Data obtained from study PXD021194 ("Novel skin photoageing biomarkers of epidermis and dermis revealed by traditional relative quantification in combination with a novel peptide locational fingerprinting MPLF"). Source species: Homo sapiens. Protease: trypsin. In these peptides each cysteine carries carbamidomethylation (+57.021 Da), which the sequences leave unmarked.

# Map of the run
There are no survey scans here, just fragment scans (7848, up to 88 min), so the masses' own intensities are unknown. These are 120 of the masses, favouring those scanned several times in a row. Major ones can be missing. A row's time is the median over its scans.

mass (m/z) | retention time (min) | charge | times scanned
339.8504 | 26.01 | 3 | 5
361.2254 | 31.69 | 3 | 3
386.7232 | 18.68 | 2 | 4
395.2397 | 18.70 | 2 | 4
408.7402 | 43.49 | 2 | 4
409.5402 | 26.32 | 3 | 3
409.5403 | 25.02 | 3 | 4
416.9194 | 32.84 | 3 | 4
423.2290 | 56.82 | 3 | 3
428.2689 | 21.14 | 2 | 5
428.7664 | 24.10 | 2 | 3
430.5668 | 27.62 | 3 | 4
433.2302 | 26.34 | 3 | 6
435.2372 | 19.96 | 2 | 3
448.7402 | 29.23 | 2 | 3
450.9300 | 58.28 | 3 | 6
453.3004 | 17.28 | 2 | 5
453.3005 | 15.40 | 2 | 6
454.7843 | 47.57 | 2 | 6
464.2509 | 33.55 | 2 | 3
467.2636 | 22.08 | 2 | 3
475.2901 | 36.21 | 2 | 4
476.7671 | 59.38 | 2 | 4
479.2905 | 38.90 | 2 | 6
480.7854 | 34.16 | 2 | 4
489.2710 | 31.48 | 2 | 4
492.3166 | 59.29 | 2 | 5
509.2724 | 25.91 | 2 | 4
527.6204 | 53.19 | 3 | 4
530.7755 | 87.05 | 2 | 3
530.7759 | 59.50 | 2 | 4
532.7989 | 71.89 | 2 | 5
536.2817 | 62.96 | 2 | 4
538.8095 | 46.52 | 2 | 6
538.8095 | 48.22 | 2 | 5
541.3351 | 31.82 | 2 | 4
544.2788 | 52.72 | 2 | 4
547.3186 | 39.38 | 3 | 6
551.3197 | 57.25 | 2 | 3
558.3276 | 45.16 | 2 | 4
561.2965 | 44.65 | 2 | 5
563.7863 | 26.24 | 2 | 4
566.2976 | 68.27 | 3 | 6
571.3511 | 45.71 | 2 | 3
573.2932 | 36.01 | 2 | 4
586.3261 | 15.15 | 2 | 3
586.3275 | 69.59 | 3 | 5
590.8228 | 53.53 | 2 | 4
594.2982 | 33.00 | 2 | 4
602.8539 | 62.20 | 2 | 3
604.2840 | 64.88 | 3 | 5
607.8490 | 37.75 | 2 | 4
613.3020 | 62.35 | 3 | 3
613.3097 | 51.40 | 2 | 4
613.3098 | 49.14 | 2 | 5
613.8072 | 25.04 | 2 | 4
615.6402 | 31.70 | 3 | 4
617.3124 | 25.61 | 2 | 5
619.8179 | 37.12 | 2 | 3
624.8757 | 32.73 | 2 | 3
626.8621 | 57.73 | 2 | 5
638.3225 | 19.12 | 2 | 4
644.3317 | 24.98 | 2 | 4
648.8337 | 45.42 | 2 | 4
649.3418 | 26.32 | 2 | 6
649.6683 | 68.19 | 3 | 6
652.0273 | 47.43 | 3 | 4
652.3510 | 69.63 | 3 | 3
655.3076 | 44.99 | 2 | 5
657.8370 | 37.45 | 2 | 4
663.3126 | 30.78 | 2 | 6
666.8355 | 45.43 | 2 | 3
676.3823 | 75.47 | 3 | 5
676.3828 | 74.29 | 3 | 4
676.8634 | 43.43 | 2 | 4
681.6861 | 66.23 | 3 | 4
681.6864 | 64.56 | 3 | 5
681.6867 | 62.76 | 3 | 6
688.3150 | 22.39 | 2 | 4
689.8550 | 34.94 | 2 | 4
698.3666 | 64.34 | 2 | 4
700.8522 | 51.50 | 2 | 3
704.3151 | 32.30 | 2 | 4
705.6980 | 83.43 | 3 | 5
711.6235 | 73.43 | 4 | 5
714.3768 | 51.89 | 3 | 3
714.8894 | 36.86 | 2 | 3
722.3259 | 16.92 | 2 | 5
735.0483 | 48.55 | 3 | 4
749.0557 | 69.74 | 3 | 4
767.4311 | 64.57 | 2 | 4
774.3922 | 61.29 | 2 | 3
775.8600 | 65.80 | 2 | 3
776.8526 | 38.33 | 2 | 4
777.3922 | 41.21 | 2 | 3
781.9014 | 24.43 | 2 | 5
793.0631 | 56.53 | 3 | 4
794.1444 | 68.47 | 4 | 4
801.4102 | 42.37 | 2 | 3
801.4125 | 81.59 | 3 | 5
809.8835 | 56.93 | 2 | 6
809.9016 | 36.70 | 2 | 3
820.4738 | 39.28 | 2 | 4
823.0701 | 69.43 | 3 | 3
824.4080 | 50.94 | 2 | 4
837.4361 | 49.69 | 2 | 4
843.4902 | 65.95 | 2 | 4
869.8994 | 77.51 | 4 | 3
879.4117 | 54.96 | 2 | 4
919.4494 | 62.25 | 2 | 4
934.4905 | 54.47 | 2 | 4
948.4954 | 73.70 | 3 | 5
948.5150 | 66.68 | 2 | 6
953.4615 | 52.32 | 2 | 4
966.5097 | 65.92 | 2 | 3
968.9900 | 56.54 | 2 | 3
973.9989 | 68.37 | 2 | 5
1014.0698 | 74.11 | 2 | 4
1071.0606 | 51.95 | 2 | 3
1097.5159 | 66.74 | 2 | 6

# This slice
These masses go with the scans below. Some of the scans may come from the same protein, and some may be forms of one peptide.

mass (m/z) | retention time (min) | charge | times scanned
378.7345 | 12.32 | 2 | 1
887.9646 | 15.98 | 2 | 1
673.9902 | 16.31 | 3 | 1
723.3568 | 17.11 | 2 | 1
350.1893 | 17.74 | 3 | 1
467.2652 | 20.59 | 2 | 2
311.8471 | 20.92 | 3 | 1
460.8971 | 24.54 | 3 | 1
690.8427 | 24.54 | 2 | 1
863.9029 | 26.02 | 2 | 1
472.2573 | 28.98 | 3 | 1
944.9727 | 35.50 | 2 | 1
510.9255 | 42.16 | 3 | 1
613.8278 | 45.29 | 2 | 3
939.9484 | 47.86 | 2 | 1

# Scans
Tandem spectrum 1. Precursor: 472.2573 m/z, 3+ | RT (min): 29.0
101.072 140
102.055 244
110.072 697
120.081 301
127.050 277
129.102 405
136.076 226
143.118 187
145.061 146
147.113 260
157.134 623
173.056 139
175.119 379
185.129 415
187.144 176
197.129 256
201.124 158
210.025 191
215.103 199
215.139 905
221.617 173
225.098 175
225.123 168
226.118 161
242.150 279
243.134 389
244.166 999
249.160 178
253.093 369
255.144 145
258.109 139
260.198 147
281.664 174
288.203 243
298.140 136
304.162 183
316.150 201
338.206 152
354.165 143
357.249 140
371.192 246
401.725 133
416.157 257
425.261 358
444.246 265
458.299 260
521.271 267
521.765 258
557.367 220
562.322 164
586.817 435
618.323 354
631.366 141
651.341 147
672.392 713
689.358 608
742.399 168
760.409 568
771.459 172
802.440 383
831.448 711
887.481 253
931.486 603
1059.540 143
Peak labels: 175.119 (y1); 304.162 (y2); 618.323 (y5); 689.358 (y6); 802.440 (y7); 401.725 (y7 2+); 931.486 (y8); 1059.540 (y9); 586.817 (y10 2+); 651.341 (y11 2+); 243.134 (b2); 521.271 (y9-H2O 2+); 521.765 (y9-NH3 2+); 225.123 (b2-H2O); 338.206 (b3-H2O); 215.139 (a2); 242.150 (IAG internal); 371.192 (ELQ internal); 101.072 (imm. Q); 102.055 (imm. E)
Suggested sequence: IELQEIAGKEER
Certainty: 99%
Not ruled out: nothing close

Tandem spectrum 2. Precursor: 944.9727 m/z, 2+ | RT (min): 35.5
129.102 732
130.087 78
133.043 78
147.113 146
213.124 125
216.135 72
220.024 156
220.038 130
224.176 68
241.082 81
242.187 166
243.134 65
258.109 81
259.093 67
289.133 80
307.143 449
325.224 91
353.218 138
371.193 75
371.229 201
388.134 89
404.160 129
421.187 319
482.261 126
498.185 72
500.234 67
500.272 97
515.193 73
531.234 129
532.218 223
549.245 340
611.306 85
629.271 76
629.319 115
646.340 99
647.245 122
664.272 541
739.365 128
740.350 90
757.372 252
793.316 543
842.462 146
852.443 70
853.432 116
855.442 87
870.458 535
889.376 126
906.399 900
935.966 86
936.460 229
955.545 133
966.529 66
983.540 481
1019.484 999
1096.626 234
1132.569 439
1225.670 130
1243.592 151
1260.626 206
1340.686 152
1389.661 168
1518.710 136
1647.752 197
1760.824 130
Peak labels: 147.113 (y1); 307.143 (y2); 421.187 (y3); 549.245 (y4); 664.272 (y5); 793.316 (y6); 906.399 (y7); 1019.484 (y8); 1132.569 (y9); 1260.626 (y10); 1389.661 (y11); 1518.710 (y12); 1647.752 (y13); 1760.824 (y14); 242.187 (b2); 371.229 (b3); 500.272 (b4); 629.319 (b5); 757.372 (b6); 870.458 (b7); 983.540 (b8); 1096.626 (b9); 1225.670 (b10); 1340.686 (b11); 129.102 (y1-H2O); 130.087 (y1-NH3); 289.133 (y2-H2O); 404.160 (y3-NH3); 531.234 (y4-H2O); 532.218 (y4-NH3); 647.245 (y5-NH3); 889.376 (y7-NH3); 1243.592 (y10-NH3); 224.176 (b2-H2O); 353.218 (b3-H2O); 482.261 (b4-H2O); 611.306 (b5-H2O); 739.365 (b6-H2O); 740.350 (b6-NH3); 852.443 (b7-H2O); 853.432 (b7-NH3); 842.462 (a7); 955.545 (a8); 935.966 (precursor-H2O 2+); 936.460 (precursor-NH3 2+); 241.082 (EE-H2O internal); 243.134 (LE internal); 258.109 (EQ internal); 259.093 (EE internal); 371.193 (EQI internal); 388.134 (EEE internal); 500.234 (EEQI internal); 133.043 (imm. C(cam))
Suggested sequence: KLEEEQIILEDQNCK
Certainty: 99%
Not ruled out: nothing close

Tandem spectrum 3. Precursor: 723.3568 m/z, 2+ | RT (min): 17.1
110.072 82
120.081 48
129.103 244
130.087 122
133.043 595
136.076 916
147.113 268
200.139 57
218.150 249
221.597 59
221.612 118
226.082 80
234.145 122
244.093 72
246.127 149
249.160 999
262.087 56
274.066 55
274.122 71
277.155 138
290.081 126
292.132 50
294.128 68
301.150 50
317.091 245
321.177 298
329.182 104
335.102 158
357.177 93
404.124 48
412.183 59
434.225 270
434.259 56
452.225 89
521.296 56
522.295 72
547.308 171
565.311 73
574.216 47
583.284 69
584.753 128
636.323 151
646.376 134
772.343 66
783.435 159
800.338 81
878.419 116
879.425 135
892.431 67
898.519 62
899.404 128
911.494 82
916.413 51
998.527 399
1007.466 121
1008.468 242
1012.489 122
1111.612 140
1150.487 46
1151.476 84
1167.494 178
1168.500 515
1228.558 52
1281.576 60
Peak labels: 147.113 (y1); 218.150 (y2); 434.225 (y4); 547.308 (y5); 646.376 (y6); 783.435 (y7); 911.494 (y8); 998.527 (y9); 1111.612 (y10); 636.323 (y11 2+); 335.102 (b3); 800.338 (b7); 899.404 (b8); 1012.489 (b9); 1228.558 (b11); 129.103 (y1-H2O); 130.087 (y1-NH3); 200.139 (y2-H2O); 329.182 (y3-H2O); 317.091 (b3-H2O); 772.343 (a7); 452.225 (SQHV internal); 110.072 (imm. H); 133.043 (imm. C(cam))
Suggested sequence: SSCISQHVISEAK
Certainty: 99%
Not ruled out: nothing close
Probably mixed in: YICENQDSISSK (2+), giving 234.145 (y2); 277.155 (b2); 321.177 (y3); 434.259 (y4); 521.296 (y5); 878.419 (y8); 1007.466 (y9); 1167.494 (y10)

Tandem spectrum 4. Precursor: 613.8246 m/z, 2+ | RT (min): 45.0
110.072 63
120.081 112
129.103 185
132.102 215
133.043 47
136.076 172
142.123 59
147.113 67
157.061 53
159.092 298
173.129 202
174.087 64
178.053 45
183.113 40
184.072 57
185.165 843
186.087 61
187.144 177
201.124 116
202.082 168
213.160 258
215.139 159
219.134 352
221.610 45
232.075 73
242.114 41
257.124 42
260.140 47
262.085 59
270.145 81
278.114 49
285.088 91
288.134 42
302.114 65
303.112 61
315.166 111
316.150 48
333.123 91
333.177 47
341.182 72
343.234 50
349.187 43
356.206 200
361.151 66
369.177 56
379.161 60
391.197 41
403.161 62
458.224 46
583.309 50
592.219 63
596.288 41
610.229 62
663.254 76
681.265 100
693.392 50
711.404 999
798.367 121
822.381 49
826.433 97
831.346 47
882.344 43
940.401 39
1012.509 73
Peak labels: 147.113 (y1); 343.234 (y3); 711.404 (y7); 356.206 (y7 2+); 826.433 (y8); 1012.509 (y9); 215.139 (b2); 129.103 (y1-H2O); 693.392 (y7-H2O); 187.144 (a2); 369.177 (PPSS internal); 403.161 (TWD internal); 159.092 (imm. W)
Suggested sequence: ITWDPPSSPVK
Certainty: 99%
Not ruled out: nothing close

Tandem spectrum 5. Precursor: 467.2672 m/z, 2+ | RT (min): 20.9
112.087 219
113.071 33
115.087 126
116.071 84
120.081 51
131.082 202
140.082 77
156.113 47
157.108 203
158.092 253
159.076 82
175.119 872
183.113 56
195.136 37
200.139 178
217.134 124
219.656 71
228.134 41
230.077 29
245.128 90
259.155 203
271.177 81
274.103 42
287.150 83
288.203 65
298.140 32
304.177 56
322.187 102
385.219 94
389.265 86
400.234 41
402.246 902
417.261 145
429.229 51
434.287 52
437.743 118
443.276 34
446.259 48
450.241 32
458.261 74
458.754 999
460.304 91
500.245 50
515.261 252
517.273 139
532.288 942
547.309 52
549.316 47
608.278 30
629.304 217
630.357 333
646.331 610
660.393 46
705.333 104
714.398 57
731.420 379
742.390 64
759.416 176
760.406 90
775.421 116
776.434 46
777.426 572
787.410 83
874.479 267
Peak labels: 175.119 (y1); 288.203 (y2); 402.246 (y3); 517.273 (y4); 630.357 (y5); 777.426 (y6); 304.177 (b2); 417.261 (b3); 532.288 (b4); 646.331 (b5); 759.416 (b6); 157.108 (y1-H2O); 158.092 (y1-NH3); 271.177 (y2-NH3); 385.219 (y3-NH3); 500.245 (y4-NH3); 760.406 (y6-NH3); 287.150 (b2-NH3); 400.234 (b3-NH3); 515.261 (b4-NH3); 629.304 (b5-NH3); 742.390 (b6-NH3); 389.265 (a3); 731.420 (a6); 458.261 (precursor-H2O 2+); 458.754 (precursor-NH3 2+); 200.139 (NL-CO internal); 228.134 (NL internal); 230.077 (DN internal); 112.087 (imm. R-NH3); 120.081 (imm. F)
Suggested sequence: RFIDNLR
Certainty: 99%
Not ruled out: nothing close

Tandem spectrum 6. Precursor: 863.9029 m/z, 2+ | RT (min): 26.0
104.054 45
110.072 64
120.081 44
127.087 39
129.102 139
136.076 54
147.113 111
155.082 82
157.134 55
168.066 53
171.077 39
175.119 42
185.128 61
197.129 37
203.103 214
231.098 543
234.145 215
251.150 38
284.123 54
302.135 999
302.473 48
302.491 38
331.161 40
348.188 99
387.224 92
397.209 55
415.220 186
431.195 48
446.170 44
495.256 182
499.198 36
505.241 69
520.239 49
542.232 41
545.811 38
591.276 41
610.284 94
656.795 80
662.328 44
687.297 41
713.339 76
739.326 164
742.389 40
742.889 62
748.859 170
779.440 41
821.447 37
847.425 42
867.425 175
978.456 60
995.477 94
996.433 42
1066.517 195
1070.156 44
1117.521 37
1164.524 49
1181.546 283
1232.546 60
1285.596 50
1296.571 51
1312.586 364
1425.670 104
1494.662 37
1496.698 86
Peak labels: 147.113 (y1); 234.145 (y2); 348.188 (y3); 495.256 (y4); 610.284 (y5); 739.326 (y6); 867.425 (y7); 995.477 (y8); 1066.517 (y9); 1181.546 (y10); 591.276 (y10 2+); 1312.586 (y11); 656.795 (y11 2+); 1425.670 (y12); 713.339 (y12 2+); 1496.698 (y13); 748.859 (y13 2+); 231.098 (b2); 302.135 (b3); 415.220 (b4); 1117.521 (b10); 1232.546 (b11); 129.102 (y1-H2O); 331.161 (y3-NH3); 978.456 (y8-NH3); 1164.524 (y10-NH3); 284.123 (b3-H2O); 397.209 (b4-H2O); 203.103 (a2); 387.224 (a4); 157.134 (AL-CO internal); 185.128 (AL internal); 431.195 (ALMD internal); 446.170 (MDAQ internal); 520.239 (KEDF internal); 104.054 (imm. M); 120.081 (imm. F)
Suggested sequence: TEALMDAQKEDFNSK
Certainty: 99%
Not ruled out: nothing close

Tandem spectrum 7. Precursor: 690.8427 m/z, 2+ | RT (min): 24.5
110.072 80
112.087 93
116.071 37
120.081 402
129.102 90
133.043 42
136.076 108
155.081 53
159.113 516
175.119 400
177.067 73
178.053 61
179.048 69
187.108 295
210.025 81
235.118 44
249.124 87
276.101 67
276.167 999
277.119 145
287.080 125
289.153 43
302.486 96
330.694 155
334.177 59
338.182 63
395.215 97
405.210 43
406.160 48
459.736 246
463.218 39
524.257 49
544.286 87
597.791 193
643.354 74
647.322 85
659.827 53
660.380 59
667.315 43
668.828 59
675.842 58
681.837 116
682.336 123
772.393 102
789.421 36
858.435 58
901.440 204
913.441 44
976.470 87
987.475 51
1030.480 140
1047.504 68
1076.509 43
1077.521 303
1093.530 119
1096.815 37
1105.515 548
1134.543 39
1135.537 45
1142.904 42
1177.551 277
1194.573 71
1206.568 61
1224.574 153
Peak labels: 175.119 (y1); 276.167 (y2); 405.210 (y3); 660.380 (y5); 330.694 (y5 2+); 789.421 (y6); 395.215 (y6 2+); 459.736 (y7 2+); 1047.504 (y8); 524.257 (y8 2+); 1194.573 (y9); 597.791 (y9 2+); 647.322 (y10 2+); 187.108 (b2); 334.177 (b3); 463.218 (b4); 976.470 (b8); 1105.515 (b9); 1206.568 (b10); 544.286 (y4-NH3); 643.354 (y5-NH3); 772.393 (y6-NH3); 901.440 (y7-NH3); 1030.480 (y8-NH3); 1177.551 (y9-NH3); 159.113 (a2); 1077.521 (a9); 681.837 (precursor-H2O 2+); 249.124 (FE-CO internal); 277.119 (FE internal); 406.160 (FEE internal); 112.087 (imm. R-NH3); 120.081 (imm. F); 682.336 (precursor-H2O 2+ isotope)
Suggested sequence: SVFEEEVRETR
Certainty: 99%
Not ruled out: nothing close

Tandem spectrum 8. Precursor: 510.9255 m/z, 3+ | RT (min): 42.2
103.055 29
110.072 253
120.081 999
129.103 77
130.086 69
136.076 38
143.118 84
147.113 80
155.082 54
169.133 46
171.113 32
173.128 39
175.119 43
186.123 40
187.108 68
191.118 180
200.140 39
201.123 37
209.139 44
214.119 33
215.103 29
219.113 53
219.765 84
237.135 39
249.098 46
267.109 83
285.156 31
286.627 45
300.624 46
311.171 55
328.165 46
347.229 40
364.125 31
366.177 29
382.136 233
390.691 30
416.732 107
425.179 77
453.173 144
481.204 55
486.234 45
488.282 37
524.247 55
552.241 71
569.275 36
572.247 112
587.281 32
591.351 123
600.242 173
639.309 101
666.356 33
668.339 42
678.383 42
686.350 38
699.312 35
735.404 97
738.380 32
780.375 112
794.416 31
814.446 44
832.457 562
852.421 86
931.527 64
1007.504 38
Peak labels: 147.113 (y1); 347.229 (y3); 591.351 (y5); 678.383 (y6); 735.404 (y7); 832.457 (y8); 416.732 (y8 2+); 931.527 (y9); 219.113 (b2); 600.242 (b5); 300.624 (b5 2+); 699.312 (b6); 129.103 (y1-H2O); 130.086 (y1-NH3); 814.446 (y8-H2O); 191.118 (a2); 572.247 (a5); 155.082 (PG internal); 173.128 (TV-CO internal); 201.123 (TV internal); 209.139 (HV-CO internal); 237.135 (HV internal); 249.098 (EH-H2O internal); 267.109 (EH internal); 364.125 (DEH-H2O internal); 366.177 (EHV internal); 382.136 (DEH internal); 453.173 (ADEH internal); 481.204 (DEHV internal); 486.234 (PGSPF internal); 587.281 (PGSPFT internal); 110.072 (imm. H); 120.081 (imm. F)
Suggested sequence: FADEHVPGSPFTVK
Certainty: 99%
Not ruled out: nothing close

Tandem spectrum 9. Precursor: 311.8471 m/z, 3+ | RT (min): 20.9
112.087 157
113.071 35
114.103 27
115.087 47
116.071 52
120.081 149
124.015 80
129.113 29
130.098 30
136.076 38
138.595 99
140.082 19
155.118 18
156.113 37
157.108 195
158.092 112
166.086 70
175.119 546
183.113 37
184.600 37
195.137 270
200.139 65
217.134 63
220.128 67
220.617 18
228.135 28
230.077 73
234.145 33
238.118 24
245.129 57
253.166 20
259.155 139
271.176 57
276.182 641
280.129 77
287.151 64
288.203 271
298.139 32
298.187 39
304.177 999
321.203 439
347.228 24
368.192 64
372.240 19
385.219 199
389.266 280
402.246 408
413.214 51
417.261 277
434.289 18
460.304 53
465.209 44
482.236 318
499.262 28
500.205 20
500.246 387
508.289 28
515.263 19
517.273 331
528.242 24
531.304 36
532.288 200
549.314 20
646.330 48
The same neutral mass as scan 5, at another charge and at about the same time. The peaks in common include scan 5's b2, b3, b4, b5, y1, y2, y3 and y4.
Peak labels: 175.119 (y1); 288.203 (y2); 402.246 (y3); 517.273 (y4); 304.177 (b2); 417.261 (b3); 532.288 (b4); 646.330 (b5); 157.108 (y1-H2O); 158.092 (y1-NH3); 271.176 (y2-NH3); 385.219 (y3-NH3); 499.262 (y4-H2O); 500.246 (y4-NH3); 287.151 (b2-NH3); 515.263 (b4-NH3); 129.113 (a1); 276.182 (a2); 389.266 (a3); 200.139 (NL-CO internal); 228.135 (NL internal); 230.077 (DN internal); 112.087 (imm. R-NH3); 120.081 (imm. F)
Suggested sequence: RFIDNLR
Certainty: 99%
Not ruled out: nothing close

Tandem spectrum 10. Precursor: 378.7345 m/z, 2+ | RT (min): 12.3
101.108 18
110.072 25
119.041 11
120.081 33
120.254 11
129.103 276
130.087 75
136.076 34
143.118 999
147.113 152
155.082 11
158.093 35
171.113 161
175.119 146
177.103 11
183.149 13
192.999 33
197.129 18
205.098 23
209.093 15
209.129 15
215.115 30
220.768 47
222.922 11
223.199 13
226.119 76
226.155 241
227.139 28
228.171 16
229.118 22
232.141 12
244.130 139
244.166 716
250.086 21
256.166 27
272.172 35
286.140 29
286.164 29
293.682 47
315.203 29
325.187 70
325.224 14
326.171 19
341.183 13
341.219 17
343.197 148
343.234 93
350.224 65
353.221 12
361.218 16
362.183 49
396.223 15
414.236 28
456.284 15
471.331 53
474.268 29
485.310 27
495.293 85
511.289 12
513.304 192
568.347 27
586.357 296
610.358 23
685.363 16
Peak labels: 147.113 (y1); 244.166 (y2); 315.203 (y3); 244.130 (b2); 343.197 (b3); 513.304 (b5); 610.358 (b6); 129.103 (y1-H2O); 130.087 (y1-NH3); 226.155 (y2-H2O); 227.139 (y2-NH3); 226.119 (b2-H2O); 325.187 (b3-H2O); 326.171 (b3-NH3); 495.293 (b5-H2O); 101.108 (a1); 485.310 (a5)
Suggested sequence: KDVVAPK
Certainty: 98%
Not ruled out: nothing close

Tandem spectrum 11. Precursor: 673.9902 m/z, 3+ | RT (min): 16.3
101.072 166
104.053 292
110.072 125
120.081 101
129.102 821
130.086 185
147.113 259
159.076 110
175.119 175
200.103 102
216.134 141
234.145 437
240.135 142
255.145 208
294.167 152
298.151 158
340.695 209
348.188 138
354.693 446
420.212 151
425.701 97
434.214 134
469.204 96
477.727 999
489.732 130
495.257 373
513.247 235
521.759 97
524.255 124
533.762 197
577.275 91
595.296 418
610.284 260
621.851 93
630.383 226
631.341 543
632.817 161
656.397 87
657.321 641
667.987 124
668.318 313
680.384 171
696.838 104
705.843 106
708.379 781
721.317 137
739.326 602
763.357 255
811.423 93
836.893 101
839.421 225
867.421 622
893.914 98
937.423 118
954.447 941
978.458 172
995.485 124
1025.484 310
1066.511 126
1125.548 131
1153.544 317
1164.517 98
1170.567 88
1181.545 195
Against scan 6, the neutral mass is about 293.16 Da heavier. The peaks in common include that scan's y3, y4, y5, y6, y7, y8, y9 and y10. Moved by the same mass: scan 6's b2 to 524.255 (b4 here), b3 to 595.296 (b5 here), b4 to 708.379 (b6 here).
Peak labels: 147.113 (y1); 234.145 (y2); 348.188 (y3); 495.257 (y4); 610.284 (y5); 739.326 (y6); 867.421 (y7); 434.214 (y7 2+); 995.485 (y8); 1066.511 (y9); 533.762 (y9 2+); 1181.545 (y10); 294.167 (b2); 524.255 (b4); 595.296 (b5); 298.151 (b5 2+); 708.379 (b6); 354.693 (b6 2+); 839.421 (b7); 420.212 (b7 2+); 954.447 (b8); 477.727 (b8 2+); 1025.484 (b9); 513.247 (b9 2+); 1153.544 (b10); 577.275 (b10 2+); 705.843 (b12 2+); 763.357 (b13 2+); 836.893 (b14 2+); 893.914 (b15 2+); 937.423 (b16 2+); 129.102 (y1-H2O); 130.086 (y1-NH3); 216.134 (y2-H2O); 721.317 (y6-H2O); 425.701 (y7-NH3 2+); 978.458 (y8-NH3); 489.732 (y8-NH3 2+); 1164.517 (y10-NH3); 696.838 (b12-H2O 2+); 680.384 (a6); 811.423 (a7); 1125.548 (a10); 667.987 (precursor-H2O 3+); 668.318 (precursor-NH3 3+); 200.103 (AQ internal); 101.072 (imm. Q); 104.053 (imm. M); 110.072 (imm. H); 120.081 (imm. F)
Suggested sequence: HRTEALMDAQKEDFNSK
Certainty: 99%
Not ruled out: nothing close

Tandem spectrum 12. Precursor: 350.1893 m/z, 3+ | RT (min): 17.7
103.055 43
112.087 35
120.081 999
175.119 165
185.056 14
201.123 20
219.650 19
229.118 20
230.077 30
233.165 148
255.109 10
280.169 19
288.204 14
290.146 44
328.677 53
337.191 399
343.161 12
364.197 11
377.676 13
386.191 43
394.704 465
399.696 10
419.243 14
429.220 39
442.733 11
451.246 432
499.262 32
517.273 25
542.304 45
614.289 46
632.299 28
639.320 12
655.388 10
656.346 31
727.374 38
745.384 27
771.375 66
Peak labels: 175.119 (y1); 290.146 (y2); 280.169 (y4 2+); 337.191 (y5 2+); 394.704 (y6 2+); 451.246 (y7 2+); 429.220 (y3-NH3); 542.304 (y4-NH3); 656.346 (y5-NH3); 328.677 (y5-NH3 2+); 771.375 (y6-NH3); 386.191 (y6-NH3 2+); 442.733 (y7-NH3 2+); 233.165 (a2); 201.123 (ID-CO internal); 229.118 (ID internal); 230.077 (DN internal); 343.161 (IDN internal); 499.262 (DNLR internal); 112.087 (imm. R-NH3); 120.081 (imm. F)
Suggested sequence: FIDNLRDR
Certainty: 99%
Not ruled out: nothing close

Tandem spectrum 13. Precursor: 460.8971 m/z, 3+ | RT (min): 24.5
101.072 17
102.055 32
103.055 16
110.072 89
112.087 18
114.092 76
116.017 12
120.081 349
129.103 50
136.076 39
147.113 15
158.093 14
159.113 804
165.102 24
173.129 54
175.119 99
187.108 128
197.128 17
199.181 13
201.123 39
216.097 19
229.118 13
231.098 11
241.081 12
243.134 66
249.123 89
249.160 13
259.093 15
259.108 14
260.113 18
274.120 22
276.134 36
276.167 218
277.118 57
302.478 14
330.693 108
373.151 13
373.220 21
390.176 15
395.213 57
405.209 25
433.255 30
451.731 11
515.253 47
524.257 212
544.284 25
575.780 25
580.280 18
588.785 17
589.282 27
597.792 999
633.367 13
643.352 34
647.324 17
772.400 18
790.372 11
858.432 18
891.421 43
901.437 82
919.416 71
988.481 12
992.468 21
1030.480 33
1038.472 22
The same neutral mass as scan 7, in a different charge state and at about the same time. Recurring here: scan 7's y1, y2, y3, y5 2+, y6 2+, y8 2+, y9 2+ and y10 2+.
Peak labels: 175.119 (y1); 276.167 (y2); 405.209 (y3); 330.693 (y5 2+); 395.213 (y6 2+); 524.257 (y8 2+); 597.792 (y9 2+); 647.324 (y10 2+); 187.108 (b2); 158.093 (y1-NH3); 544.284 (y4-NH3); 643.352 (y5-NH3); 772.400 (y6-NH3); 901.437 (y7-NH3); 1030.480 (y8-NH3); 515.253 (y8-H2O 2+); 588.785 (y9-H2O 2+); 589.282 (y9-NH3 2+); 159.113 (a2); 201.123 (EV-CO internal); 229.118 (EV internal); 231.098 (ET internal); 241.081 (EE-H2O internal); 249.123 (FE-CO internal); 259.093 (EE internal); 259.108 (FE-H2O internal); 277.118 (FE internal); 102.055 (imm. E); 112.087 (imm. R-NH3); 120.081 (imm. F)
Suggested sequence: SVFEEEVRETR
Certainty: 99%
Not ruled out: nothing close

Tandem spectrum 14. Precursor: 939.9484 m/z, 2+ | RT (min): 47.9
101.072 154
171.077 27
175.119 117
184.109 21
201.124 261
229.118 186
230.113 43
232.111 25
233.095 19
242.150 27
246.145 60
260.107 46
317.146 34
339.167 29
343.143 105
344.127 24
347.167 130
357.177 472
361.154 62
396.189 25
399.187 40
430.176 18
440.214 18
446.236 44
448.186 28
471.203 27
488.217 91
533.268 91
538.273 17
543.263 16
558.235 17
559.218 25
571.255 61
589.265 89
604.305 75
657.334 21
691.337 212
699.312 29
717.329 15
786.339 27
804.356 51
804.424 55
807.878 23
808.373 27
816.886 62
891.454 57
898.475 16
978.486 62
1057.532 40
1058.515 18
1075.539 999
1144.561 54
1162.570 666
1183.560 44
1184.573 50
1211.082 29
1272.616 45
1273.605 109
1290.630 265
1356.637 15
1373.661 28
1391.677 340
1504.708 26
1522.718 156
Peak labels: -
Suggested sequence: unknown

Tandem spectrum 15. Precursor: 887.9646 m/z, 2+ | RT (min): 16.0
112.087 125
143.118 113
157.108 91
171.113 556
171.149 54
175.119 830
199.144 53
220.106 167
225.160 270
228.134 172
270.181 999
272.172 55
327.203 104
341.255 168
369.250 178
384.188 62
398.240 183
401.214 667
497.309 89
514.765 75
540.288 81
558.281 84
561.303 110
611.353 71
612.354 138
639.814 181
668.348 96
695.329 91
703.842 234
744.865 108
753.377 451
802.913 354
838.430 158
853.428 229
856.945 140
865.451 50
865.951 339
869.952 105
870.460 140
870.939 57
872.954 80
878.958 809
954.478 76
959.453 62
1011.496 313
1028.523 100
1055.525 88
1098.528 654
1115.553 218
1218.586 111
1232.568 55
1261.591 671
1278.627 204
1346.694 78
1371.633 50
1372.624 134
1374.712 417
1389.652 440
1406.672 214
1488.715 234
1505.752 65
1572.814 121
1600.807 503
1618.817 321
Peak labels: 175.119 (y1); 401.214 (y3); 870.460 (y7); 1028.523 (y9); 514.765 (y9 2+); 1115.553 (y10); 558.281 (y10 2+); 1278.627 (y11); 639.814 (y11 2+); 1406.672 (y12); 703.842 (y12 2+); 1505.752 (y13); 753.377 (y13 2+); 802.913 (y14 2+); 838.430 (y15 2+); 171.113 (b2); 270.181 (b3); 369.250 (b4); 497.309 (b5); 1374.712 (b13); 1600.807 (b15); 157.108 (y1-H2O); 384.188 (y3-NH3); 540.288 (y4-NH3); 668.348 (y5-NH3); 853.428 (y7-NH3); 954.478 (y8-NH3); 1011.496 (y9-NH3); 1098.528 (y10-NH3); 1261.591 (y11-NH3); 1389.652 (y12-NH3); 695.329 (y12-NH3 2+); 1488.715 (y13-NH3); 744.865 (y13-NH3 2+); 143.118 (a2); 341.255 (a4); 1572.814 (a15); 878.958 (precursor-H2O 2+); 171.149 (VV-CO internal); 199.144 (VV internal); 228.134 (VQ internal); 327.203 (VVQ internal); 398.240 (AVVQ internal); 112.087 (imm. R-NH3)
Suggested sequence: VAVVQYSGTGQQRPER
Certainty: 99%
Not ruled out: nothing close

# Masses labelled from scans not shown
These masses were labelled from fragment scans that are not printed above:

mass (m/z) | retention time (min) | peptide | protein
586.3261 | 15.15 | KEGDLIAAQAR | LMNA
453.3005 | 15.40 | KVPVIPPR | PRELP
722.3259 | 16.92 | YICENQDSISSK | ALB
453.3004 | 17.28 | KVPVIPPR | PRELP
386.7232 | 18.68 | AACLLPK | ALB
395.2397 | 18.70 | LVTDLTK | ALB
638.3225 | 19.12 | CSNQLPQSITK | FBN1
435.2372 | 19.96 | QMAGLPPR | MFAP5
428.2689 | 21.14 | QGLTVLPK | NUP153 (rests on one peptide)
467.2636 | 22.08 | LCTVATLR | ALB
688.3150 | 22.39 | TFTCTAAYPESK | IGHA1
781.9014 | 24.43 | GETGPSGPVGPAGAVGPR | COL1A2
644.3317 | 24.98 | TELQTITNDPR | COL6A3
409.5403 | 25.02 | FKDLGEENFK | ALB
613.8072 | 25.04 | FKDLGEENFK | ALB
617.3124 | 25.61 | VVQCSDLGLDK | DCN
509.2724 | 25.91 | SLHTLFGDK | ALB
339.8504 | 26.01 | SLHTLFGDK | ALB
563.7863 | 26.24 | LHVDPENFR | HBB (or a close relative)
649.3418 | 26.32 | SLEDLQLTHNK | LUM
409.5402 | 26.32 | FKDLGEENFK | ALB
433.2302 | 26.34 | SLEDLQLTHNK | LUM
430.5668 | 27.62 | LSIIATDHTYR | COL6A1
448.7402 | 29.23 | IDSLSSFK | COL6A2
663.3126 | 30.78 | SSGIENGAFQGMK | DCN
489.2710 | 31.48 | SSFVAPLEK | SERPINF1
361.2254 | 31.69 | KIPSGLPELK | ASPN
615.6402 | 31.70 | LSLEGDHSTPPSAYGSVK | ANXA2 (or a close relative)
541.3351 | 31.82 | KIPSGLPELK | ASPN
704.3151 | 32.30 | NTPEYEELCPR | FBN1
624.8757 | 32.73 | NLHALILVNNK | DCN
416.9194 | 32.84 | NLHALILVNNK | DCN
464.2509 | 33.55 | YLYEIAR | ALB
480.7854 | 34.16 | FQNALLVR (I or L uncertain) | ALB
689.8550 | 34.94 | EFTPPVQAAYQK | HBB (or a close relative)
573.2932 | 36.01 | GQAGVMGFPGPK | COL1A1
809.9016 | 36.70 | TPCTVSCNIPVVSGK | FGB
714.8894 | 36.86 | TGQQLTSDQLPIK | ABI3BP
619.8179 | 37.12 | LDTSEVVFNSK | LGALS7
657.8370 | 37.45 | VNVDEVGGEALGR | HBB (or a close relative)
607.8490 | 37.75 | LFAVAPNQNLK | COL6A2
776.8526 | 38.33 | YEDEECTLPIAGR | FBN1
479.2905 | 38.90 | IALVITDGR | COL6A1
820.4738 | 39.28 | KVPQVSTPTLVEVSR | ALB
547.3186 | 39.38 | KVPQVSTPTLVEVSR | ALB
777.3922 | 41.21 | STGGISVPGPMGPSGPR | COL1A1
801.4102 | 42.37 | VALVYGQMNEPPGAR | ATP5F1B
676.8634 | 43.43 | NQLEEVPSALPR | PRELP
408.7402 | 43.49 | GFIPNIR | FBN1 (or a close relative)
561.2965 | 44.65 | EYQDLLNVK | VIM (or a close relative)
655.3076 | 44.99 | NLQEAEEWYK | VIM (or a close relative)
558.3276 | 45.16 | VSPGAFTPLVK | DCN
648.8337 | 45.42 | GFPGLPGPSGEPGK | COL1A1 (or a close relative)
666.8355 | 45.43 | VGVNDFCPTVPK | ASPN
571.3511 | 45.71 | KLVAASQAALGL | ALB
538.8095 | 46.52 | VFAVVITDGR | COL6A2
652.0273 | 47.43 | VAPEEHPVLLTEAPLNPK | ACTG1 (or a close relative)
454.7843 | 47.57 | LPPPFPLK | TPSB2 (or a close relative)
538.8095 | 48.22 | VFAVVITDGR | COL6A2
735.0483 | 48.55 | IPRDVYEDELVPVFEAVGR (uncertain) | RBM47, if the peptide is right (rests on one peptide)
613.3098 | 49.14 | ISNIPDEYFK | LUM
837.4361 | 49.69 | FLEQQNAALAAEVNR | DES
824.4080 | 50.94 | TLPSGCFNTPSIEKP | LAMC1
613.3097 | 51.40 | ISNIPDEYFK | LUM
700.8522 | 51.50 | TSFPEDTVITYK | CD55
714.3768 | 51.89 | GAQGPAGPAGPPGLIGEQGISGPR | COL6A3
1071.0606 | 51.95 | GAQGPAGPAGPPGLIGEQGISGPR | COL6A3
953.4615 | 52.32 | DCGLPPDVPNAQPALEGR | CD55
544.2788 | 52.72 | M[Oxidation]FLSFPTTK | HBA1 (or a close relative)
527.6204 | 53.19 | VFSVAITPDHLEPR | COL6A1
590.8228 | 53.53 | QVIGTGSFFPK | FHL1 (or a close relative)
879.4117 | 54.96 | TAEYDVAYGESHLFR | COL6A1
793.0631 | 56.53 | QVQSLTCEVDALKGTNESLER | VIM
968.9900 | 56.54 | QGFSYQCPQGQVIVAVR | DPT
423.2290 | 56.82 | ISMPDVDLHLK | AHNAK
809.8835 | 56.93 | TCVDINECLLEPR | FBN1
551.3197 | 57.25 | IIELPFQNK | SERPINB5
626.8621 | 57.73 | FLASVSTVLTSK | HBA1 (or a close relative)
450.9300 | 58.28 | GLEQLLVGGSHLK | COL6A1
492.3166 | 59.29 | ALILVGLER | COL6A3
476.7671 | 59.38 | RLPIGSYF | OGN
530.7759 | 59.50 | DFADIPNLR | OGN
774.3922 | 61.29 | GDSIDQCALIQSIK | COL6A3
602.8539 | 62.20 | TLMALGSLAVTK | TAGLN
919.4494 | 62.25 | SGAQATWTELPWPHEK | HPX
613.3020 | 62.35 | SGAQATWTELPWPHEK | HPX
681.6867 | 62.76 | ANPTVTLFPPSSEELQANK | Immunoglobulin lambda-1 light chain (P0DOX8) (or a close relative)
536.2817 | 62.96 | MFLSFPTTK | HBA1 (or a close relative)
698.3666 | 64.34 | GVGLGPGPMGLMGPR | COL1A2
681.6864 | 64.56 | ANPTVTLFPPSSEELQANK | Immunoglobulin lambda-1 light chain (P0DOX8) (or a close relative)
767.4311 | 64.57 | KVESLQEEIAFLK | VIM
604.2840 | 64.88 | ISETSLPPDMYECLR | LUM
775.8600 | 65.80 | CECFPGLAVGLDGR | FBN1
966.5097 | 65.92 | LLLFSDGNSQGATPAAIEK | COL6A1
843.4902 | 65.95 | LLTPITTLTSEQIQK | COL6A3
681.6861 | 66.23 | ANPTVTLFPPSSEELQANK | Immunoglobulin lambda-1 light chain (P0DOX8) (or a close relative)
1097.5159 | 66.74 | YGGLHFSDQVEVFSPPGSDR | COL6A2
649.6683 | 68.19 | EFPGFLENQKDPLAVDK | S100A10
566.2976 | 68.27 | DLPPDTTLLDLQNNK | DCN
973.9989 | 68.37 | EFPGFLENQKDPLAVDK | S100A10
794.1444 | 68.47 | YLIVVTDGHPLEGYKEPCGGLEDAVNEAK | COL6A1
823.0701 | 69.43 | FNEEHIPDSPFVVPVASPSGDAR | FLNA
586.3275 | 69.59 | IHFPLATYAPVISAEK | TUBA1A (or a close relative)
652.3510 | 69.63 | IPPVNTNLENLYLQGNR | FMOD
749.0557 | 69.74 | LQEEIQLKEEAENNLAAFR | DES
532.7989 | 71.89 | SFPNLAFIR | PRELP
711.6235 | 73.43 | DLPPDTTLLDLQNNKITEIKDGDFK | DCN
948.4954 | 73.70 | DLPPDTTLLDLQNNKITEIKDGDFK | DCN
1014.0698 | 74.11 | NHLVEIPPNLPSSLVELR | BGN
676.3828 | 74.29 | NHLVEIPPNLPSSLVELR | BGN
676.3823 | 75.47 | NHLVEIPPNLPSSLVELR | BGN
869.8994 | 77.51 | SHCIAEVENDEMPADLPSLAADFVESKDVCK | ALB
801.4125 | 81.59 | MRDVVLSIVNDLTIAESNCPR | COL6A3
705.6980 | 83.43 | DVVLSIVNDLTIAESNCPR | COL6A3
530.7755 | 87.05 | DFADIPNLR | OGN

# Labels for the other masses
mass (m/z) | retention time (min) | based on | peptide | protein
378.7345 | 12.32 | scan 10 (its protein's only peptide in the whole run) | KDVVAPK | FHDC1 (rests on one peptide)
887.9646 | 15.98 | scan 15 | VAVVQYSGTGQQRPER | COL6A1
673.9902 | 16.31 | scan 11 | HRTEALMDAQKEDFNSK | LAMB2
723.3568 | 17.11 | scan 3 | SSCISQHVISEAK | LTBP4
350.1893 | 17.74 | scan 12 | FIDNLRDR | COL6A1 (or a close relative)
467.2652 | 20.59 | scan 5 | RFIDNLR | COL6A1
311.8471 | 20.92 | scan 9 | RFIDNLR | COL6A1
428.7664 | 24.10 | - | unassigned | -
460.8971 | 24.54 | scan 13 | SVFEEEVRETR | LMNB2
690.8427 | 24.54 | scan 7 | SVFEEEVRETR | LMNB2
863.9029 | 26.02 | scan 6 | TEALMDAQKEDFNSK | LAMB2
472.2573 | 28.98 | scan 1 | IELQEIAGKEER | COL6A5
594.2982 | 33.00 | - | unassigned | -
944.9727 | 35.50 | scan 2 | KLEEEQIILEDQNCK | MYH9
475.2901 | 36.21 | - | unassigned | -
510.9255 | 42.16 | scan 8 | FADEHVPGSPFTVK | FLNB
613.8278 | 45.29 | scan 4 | ITWDPPSSPVK | COL14A1
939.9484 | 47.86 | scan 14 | unassigned | -
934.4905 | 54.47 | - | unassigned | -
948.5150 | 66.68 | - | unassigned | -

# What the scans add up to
- Scans 5, 9, 12 and 15: 3 peptides of Collagen alpha-1(VI) chain (COL6A1, P12109). These scans cover residues 68-76 and 873-888 of its 1028 residues. 1 of the peptides could also come from a close relative.
- Scans 6 and 11: 2 peptides of Laminin subunit beta-2 (LAMB2, P55268). These scans cover residues 1366-1382 of its 1798 residues.